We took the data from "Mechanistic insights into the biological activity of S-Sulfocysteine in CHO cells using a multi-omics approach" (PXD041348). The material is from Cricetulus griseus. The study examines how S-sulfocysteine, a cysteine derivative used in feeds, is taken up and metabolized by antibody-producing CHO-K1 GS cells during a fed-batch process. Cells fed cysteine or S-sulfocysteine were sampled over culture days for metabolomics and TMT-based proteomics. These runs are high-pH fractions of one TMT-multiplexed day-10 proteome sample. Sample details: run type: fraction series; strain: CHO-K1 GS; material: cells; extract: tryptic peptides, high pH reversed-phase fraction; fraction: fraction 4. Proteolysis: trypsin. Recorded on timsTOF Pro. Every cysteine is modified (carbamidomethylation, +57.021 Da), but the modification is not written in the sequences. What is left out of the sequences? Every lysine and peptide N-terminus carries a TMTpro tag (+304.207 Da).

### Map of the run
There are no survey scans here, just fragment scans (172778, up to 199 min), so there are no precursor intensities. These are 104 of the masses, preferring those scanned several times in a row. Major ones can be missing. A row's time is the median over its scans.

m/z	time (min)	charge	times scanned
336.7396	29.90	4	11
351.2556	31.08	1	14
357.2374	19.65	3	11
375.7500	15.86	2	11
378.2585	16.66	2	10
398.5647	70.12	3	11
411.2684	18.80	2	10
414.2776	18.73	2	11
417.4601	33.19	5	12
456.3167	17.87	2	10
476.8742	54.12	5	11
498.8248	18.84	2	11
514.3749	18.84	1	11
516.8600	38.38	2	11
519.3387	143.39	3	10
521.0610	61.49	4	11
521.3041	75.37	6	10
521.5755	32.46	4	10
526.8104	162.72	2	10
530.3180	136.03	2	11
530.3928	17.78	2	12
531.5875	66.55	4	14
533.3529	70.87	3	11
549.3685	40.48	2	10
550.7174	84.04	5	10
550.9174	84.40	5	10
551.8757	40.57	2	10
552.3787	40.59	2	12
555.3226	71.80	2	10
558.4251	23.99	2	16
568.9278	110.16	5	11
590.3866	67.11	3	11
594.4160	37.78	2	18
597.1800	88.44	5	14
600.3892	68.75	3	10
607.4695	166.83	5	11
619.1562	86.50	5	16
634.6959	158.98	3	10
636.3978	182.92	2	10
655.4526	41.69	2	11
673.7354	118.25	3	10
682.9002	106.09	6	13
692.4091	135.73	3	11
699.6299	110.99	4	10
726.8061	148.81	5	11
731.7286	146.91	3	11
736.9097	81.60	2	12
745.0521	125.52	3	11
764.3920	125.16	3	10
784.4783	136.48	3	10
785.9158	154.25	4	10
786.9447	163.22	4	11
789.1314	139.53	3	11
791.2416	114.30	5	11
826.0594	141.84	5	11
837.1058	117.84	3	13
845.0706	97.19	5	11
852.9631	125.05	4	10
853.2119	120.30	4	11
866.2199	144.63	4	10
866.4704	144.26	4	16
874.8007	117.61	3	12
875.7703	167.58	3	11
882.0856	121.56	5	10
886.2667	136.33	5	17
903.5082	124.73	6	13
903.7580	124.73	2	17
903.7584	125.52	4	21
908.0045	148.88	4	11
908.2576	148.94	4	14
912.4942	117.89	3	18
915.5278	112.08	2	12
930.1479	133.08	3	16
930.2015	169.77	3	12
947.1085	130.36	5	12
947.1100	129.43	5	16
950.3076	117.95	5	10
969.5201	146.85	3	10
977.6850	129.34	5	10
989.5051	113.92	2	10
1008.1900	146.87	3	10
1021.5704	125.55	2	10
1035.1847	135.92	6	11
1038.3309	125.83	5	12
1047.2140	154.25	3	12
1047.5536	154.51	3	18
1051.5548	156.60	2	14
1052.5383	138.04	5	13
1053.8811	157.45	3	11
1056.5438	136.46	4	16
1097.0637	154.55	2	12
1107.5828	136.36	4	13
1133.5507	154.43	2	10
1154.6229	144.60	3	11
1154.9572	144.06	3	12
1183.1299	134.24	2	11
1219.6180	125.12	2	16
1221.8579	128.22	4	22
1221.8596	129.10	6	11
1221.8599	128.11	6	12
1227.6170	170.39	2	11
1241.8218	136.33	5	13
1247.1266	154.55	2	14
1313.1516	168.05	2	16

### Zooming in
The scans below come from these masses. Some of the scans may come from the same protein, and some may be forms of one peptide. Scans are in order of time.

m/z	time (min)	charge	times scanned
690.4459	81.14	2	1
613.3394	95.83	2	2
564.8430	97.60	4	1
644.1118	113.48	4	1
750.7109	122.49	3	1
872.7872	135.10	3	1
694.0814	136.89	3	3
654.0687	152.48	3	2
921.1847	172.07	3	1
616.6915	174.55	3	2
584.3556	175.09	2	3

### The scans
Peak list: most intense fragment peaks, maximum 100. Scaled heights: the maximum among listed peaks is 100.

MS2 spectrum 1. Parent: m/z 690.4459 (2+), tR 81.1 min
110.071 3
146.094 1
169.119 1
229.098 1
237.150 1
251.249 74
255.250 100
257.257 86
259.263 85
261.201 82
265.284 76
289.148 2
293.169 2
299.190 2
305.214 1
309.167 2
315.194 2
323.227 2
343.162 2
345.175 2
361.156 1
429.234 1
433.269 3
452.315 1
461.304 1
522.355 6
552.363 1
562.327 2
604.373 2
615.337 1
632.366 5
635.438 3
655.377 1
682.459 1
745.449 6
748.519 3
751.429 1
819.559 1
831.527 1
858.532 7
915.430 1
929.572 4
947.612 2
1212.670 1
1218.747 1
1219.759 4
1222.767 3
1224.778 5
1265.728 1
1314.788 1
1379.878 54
Matches: {"QQALLAK": "90%"}
Fragment ions: 1379.878 -> prec | 858.532 -> b5 | 745.449 -> b4 | 522.355 -> y2 | 632.366 -> b3 | 929.572 -> b6 | 748.519 -> y4 | 635.438 -> y3 | 433.269 -> b1 | 947.612 -> y6 | 604.373 -> a3 | 615.337 -> b3-NH3 | 819.559 -> y5 | 305.214 -> intact tag

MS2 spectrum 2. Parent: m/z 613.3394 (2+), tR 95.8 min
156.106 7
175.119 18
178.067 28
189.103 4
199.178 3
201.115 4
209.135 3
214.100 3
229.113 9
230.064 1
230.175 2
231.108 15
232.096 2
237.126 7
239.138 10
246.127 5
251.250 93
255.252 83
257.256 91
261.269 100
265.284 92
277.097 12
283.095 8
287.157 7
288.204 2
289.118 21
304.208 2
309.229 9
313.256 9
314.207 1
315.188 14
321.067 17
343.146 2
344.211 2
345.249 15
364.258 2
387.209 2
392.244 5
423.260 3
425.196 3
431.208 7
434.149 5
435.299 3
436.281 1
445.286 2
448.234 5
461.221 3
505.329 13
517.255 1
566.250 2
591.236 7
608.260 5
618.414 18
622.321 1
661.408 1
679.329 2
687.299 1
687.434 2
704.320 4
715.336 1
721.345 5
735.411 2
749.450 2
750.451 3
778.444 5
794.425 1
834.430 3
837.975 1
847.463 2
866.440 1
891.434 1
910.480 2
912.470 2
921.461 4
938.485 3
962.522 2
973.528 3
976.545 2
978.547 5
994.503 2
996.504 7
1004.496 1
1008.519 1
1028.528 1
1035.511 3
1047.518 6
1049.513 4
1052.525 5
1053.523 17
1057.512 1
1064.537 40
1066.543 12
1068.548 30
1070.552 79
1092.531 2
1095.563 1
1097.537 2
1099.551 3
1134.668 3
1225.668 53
Matches: {"SILCCLR": "90%"}
Fragment ions: 1225.668 -> prec | 175.119 -> y1 | 618.414 -> b3 | 505.329 -> b2 | 591.236 -> y4-NH3 | 431.208 -> y3-NH3 | 721.345 -> y5 | 608.260 -> y4 | 448.234 -> y3 | 392.244 -> b1 | 778.444 -> b4 | 704.320 -> y5-NH3 | 750.451 -> a4 | 834.430 -> y6 | 938.485 -> b5 | 910.480 -> a5 | 288.204 -> y2

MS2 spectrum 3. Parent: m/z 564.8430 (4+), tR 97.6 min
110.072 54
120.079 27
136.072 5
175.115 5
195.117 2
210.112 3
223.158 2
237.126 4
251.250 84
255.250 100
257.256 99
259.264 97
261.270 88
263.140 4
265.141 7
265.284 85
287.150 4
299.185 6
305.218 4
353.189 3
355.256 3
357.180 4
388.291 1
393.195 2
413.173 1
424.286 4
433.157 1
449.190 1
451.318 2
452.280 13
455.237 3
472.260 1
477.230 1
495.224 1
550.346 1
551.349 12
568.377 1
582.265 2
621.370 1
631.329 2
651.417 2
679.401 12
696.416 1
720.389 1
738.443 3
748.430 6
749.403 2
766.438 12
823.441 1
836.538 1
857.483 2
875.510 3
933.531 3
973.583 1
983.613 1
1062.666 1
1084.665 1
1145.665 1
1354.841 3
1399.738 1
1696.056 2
Matches: {"FVQSHLEDLKK": "70%"}
Fragment ions: 110.072 -> imm(H) | 120.079 -> imm(F) | 452.280 -> b1 | 766.438 -> b4 | 679.401 -> b3 | 551.349 -> b2 | 748.430 -> b4-H2O | 424.286 -> a1 | 738.443 -> a4 | 451.318 -> y1 | 651.417 -> a3

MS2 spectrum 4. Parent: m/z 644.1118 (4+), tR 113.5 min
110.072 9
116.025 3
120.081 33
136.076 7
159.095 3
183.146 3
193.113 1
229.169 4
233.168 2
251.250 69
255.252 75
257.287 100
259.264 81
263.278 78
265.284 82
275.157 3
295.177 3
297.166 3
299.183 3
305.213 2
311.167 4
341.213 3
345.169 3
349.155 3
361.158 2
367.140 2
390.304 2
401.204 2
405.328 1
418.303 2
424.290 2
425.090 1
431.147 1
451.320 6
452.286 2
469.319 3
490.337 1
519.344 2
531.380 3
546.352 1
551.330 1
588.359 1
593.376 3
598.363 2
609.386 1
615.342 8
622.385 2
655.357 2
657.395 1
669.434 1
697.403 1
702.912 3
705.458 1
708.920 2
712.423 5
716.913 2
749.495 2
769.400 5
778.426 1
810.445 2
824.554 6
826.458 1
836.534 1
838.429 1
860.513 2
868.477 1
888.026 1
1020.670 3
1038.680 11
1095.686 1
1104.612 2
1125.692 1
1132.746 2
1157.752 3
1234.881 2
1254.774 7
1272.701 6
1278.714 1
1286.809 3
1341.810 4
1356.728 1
Matches: {"SKLTFSCLGGSDNFK": "90%"}
Fragment ions: 120.081 -> imm(F) | 1038.680 -> b4 | 1254.774 -> b6-H2O | 451.320 -> y1 | 824.554 -> b2 | 712.423 -> y3 | 593.376 -> b5²⁺ | 1020.670 -> b4-H2O | 469.319 -> b3²⁺ | 810.445 -> y4-NH3 | 716.913 -> b7²⁺ | 305.213 -> intact tag

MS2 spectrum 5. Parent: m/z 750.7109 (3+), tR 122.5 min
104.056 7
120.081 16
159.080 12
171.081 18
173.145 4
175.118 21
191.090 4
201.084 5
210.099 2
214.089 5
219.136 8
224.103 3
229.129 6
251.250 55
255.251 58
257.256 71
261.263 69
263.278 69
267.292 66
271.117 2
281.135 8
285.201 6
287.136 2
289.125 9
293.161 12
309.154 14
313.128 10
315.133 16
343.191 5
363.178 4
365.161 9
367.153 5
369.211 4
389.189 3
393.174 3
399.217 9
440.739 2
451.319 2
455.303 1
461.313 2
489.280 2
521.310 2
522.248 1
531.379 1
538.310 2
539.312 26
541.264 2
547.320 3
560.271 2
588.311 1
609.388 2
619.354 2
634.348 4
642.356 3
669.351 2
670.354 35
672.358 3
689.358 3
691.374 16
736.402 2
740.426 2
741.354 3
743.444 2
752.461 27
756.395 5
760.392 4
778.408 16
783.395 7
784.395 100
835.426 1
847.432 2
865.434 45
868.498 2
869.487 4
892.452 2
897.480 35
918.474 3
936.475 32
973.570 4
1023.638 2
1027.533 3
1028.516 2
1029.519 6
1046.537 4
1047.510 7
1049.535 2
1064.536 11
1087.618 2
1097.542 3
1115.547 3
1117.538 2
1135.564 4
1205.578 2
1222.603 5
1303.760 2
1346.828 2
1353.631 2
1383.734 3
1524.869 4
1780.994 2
Matches: {"SFMNIMSAQASSGSTSALR": "99%"}
Fragment ions: 784.395 -> b4 | 865.434 -> y9 | 897.480 -> b5 | 670.354 -> b3 | 936.475 -> y10 | 539.312 -> b2 | 175.118 -> y1 | 778.408 -> y8 | 691.374 -> y7 | 120.081 -> imm(F) | 1064.536 -> y11 | 1047.510 -> y11-NH3 | 756.395 -> a4 | 1222.603 -> y13 | 869.487 -> a5 | 634.348 -> y6 | 1135.564 -> y12 | 760.392 -> y8-H2O | 1046.537 -> y11-H2O | 1097.542 -> b7-H2O | 547.320 -> y5 | 642.356 -> a3 | 918.474 -> y10-H2O | 1115.547 -> b7 | 1028.516 -> b6 | 1205.578 -> y13-NH3 | 287.136 -> SAQ internal | 847.432 -> y9-H2O | 1353.631 -> y14 | 1117.538 -> y12-H2O | 521.310 -> b2-H2O

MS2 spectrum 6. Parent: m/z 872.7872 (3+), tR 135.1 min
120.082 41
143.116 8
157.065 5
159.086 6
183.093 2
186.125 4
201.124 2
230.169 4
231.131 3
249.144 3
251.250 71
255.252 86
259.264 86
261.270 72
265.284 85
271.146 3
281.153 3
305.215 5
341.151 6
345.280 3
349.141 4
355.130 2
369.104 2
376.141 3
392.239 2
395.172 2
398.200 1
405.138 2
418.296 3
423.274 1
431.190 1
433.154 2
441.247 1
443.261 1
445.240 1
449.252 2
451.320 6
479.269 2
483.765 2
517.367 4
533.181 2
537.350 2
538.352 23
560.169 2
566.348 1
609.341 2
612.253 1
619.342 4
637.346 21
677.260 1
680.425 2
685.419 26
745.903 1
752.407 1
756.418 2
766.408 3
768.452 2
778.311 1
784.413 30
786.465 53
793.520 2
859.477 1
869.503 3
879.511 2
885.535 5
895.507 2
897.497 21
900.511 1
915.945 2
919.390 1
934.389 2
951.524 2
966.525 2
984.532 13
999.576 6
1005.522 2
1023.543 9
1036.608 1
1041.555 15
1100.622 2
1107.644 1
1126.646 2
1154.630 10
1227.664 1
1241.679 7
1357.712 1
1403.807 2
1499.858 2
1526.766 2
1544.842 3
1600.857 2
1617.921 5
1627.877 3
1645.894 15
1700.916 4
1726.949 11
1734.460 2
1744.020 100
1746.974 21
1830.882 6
Matches: {"SSGTFLSGLSDCTNVTFSK": "99%"}
Fragment ions: 786.465 -> y4 | 120.082 -> imm(F) | 784.413 -> b5 | 685.419 -> y3 | 538.352 -> y2 | 637.346 -> b4 | 897.497 -> b6 | 1041.555 -> b8 | 984.532 -> b7 | 1154.630 -> b9 | 1023.543 -> b8-H2O | 1241.679 -> b10 | 1830.882 -> b15 | 999.576 -> y6 | 451.320 -> y1 | 305.215 -> intact tag | 885.535 -> y5 | 619.342 -> b4-H2O | 869.503 -> a6 | 766.408 -> b5-H2O | 966.525 -> b7-H2O | 768.452 -> y4-H2O | 756.418 -> a5 | 1100.622 -> y7 | 1126.646 -> a9 | 392.239 -> b1

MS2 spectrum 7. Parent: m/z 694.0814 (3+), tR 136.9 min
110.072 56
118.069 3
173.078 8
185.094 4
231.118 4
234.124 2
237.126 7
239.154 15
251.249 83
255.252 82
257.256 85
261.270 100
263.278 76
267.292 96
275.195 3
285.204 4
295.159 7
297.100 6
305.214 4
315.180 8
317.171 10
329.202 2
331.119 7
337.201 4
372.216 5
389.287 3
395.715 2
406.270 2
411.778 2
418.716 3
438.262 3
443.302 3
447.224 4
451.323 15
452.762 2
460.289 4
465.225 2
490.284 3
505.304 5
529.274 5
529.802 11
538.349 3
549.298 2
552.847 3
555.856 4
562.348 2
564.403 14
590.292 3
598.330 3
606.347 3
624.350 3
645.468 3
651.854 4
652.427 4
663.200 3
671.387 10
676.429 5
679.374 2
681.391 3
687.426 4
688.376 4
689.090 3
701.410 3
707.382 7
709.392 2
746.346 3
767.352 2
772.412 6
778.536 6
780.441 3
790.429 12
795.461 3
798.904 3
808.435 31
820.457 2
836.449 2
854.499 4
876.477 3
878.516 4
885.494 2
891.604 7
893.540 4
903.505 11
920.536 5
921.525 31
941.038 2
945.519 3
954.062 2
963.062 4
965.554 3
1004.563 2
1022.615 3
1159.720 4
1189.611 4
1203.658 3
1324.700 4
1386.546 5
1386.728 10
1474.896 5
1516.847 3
Matches: {"EATTTLHMLTLLK": "99%"}
Fragment ions: 110.072 -> imm(H) | 808.435 -> b5 | 921.525 -> b6 | 451.323 -> y1 | 564.403 -> y2 | 790.429 -> b5-H2O | 529.802 -> b7²⁺ | 903.505 -> b6-H2O | 707.382 -> b4 | 891.604 -> y5 | 778.536 -> y4 | 1474.896 -> y10 | 505.304 -> b2 | 651.854 -> b9²⁺ | 1189.611 -> b8 | 687.426 -> y9²⁺ | 1159.720 -> y7 | 305.214 -> intact tag | 780.441 -> a5 | 1516.847 -> b11 | 606.347 -> b3 | 406.270 -> a1

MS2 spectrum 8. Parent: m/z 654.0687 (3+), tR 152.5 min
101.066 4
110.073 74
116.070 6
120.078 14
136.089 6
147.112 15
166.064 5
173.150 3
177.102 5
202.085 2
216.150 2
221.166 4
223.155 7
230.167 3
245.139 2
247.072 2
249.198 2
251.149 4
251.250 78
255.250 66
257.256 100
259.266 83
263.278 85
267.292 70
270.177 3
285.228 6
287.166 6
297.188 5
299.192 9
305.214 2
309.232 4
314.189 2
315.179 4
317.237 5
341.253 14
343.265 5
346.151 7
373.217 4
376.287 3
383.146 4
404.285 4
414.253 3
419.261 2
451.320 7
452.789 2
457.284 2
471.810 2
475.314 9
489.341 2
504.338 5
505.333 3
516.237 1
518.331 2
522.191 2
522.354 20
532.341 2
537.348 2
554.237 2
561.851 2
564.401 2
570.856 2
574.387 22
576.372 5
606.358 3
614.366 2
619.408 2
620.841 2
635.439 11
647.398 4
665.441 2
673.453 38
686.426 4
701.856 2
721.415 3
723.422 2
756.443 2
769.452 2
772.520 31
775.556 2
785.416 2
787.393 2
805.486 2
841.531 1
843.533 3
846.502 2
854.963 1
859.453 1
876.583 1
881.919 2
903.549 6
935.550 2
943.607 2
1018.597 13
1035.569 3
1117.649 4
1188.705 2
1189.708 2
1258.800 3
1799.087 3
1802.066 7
Matches: {"VAVVVMDVAHLAK": "99%"}
Fragment ions: 110.073 -> imm(H) | 673.453 -> b4 | 772.520 -> b5 | 574.387 -> b3 | 522.354 -> y2 | 1018.597 -> b7 | 635.439 -> y3 | 475.314 -> b2 | 451.320 -> y1 | 903.549 -> b6 | 1117.649 -> b8 | 404.285 -> b1 | 376.287 -> a1 | 843.533 -> y5 | 505.333 -> y2-NH3 | 305.214 -> intact tag | 1189.708 -> b9 isotope | 471.810 -> y6²⁺ | 1188.705 -> b9

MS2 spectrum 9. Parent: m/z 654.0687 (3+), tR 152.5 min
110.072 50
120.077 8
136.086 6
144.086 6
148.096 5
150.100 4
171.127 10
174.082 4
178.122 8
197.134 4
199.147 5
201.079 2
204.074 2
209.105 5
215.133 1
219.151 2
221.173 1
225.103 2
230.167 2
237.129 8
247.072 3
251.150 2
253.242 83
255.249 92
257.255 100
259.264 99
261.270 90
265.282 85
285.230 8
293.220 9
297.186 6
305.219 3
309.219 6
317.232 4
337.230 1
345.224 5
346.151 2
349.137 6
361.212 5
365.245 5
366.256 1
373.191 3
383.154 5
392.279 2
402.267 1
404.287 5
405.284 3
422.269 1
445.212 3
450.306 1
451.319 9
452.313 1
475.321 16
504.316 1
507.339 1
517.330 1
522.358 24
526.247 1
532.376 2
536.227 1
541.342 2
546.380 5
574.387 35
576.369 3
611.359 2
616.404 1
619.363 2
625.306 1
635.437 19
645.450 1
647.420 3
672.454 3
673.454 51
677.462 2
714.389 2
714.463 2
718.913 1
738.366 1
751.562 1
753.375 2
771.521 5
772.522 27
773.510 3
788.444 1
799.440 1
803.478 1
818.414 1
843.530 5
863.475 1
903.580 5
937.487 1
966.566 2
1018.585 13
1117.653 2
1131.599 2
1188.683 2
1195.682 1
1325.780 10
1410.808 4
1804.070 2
Same precursor as scan 8 and at about the same time. The peaks in common include that scan's b5, b7, b8, b9, y1, y2, y3 and y5.
Matches: {"VAVVVMDVAHLAK": "99%"}
Fragment ions: 673.454 -> b4 | 110.072 -> imm(H) | 574.387 -> b3 | 772.522 -> b5 | 522.358 -> y2 | 635.437 -> y3 | 475.321 -> b2 | 1018.585 -> b7 | 1325.780 -> b10 | 451.319 -> y1 | 404.287 -> b1 | 903.580 -> b6 | 843.530 -> y5 | 445.212 -> VVMD internal | 1188.683 -> b9 | 1117.653 -> b8 | 422.269 -> y5²⁺

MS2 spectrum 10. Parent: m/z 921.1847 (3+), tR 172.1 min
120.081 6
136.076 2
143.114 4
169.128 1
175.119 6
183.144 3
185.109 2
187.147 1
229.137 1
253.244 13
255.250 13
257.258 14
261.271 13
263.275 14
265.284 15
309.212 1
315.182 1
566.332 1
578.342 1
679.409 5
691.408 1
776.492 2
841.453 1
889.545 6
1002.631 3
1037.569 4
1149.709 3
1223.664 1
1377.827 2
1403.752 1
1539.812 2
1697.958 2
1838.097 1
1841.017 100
Matches: {"NFLPILFNLYGQPVAAGEAAVPR": "90%"}
Fragment ions: 120.081 -> imm(F) | 175.119 -> y1 | 889.545 -> b5 | 679.409 -> b3 | 1037.569 -> y11 | 1002.631 -> b6 | 1149.709 -> b7 | 136.076 -> imm(Y) | 566.332 -> b2 | 841.453 -> y9

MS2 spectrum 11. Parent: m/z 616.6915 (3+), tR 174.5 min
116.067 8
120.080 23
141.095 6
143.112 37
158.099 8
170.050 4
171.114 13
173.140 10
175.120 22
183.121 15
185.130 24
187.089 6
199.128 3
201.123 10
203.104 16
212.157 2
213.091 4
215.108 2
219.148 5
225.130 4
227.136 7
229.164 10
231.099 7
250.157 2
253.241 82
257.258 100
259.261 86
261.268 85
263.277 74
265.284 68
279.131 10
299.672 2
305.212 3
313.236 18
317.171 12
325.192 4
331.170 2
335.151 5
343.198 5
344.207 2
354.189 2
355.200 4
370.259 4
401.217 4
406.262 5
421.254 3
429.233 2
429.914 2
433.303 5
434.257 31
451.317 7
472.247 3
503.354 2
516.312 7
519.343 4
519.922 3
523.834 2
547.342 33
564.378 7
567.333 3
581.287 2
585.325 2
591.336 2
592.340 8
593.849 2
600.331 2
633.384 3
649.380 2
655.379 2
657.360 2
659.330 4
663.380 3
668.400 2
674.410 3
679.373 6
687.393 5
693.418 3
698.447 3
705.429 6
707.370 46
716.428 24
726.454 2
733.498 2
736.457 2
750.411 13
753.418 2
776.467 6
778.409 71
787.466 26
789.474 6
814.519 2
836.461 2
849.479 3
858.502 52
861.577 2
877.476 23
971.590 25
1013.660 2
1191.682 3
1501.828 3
Matches: {"EICAVLAAVTEVIR": "99%"}
Fragment ions: 778.409 -> b4 | 858.502 -> y8 | 707.370 -> b3 | 547.342 -> b2 | 434.257 -> b1 | 787.466 -> y7 | 971.590 -> y9 | 716.428 -> y6 | 877.476 -> b5 | 175.120 -> y1 | 750.411 -> a4 | 516.312 -> y4 | 679.373 -> a3 | 343.198 -> AAVT internal | 406.262 -> a1 | 519.343 -> a2 | 305.212 -> intact tag | 849.479 -> a5 | 429.233 -> VTEV internal | 600.331 -> y5-NH3

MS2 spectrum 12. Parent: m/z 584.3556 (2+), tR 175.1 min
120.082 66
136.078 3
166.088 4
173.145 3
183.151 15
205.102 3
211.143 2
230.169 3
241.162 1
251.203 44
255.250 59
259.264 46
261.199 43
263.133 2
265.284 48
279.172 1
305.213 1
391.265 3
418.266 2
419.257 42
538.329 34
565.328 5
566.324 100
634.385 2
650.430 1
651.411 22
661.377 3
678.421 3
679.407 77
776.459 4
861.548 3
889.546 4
Relative to scan 10, this peptide measures about 1593.84 Da lighter. The peaks in common include that scan's b2, b3 and b5.
Matches: {"NFLPILF": "99%"}
Fragment ions: 566.324 -> b2 | 679.407 -> b3 | 120.082 -> imm(F) | 419.257 -> b1 | 538.329 -> a2 | 651.411 -> a3 | 183.151 -> LP-CO internal | 776.459 -> b4 | 889.546 -> b5 | 166.088 -> y1 | 391.265 -> a1 | 861.548 -> a5 | 211.143 -> LP internal | 279.172 -> y2 | 305.213 -> intact tag

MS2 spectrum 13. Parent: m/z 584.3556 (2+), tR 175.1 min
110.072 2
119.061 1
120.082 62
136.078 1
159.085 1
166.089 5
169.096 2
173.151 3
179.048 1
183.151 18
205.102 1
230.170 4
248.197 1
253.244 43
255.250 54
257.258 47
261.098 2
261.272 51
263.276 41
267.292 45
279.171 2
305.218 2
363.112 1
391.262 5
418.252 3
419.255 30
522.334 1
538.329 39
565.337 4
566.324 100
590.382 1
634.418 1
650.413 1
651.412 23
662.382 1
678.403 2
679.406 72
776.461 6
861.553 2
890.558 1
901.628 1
Same precursor as scan 12 and at about the same time. Shared peaks include scan 12's b1, b2, b3, b4, y1 and y2.
Matches: {"NFLPILF": "98%"}
Fragment ions: 566.324 -> b2 | 679.406 -> b3 | 120.082 -> imm(F) | 538.329 -> a2 | 419.255 -> b1 | 651.412 -> a3 | 776.461 -> b4 | 391.262 -> a1 | 166.089 -> y1 | 279.171 -> y2 | 662.382 -> b3-NH3

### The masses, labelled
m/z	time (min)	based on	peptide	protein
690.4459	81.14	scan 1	QQALLAK	Dnajc2
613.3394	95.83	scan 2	SILCCLR	Prostaglandin E synthase 3 (G3HRM9)
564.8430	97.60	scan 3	FVQSHLEDLKK (uncertain)	RRP12-like protein (G3GZW7), if the peptide is right
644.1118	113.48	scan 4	SKLTFSCLGGSDNFK	Prostaglandin E synthase 3 (G3HRM9)
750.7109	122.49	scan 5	SFMNIMSAQASSGSTSALR	RRP12-like protein (G3GZW7)
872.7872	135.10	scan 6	SSGTFLSGLSDCTNVTFSK	RRP12-like protein (G3GZW7)
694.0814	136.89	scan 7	EATTTLHMLTLLK	RRP12-like protein (G3GZW7)
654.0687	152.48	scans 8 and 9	VAVVVMDVAHLAK	RRP12-like protein (G3GZW7)
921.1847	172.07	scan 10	NFLPILFNLYGQPVAAGEAAVPR	RRP12-like protein (G3GZW7)
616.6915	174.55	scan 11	EICAVLAAVTEVIR	RRP12-like protein (G3GZW7)
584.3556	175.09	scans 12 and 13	NFLPILF	RRP12-like protein (G3GZW7)

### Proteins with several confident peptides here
- Scans 2 and 4: 2 peptides of Prostaglandin E synthase 3 (I79_013473, G3HRM9). These scans cover residues 33-47 and 71-77 of its 214 residues.
- Scans 5, 6, 7, 8, 9, 10, 11, 12 and 13: 7 peptides of RRP12-like protein (I79_003416, G3GZW7). These scans cover residues 188-206, 220-233, 290-308, 398-410, 786-808 and 1066-1078 of its 1390 residues. Scan 3 may belong here too.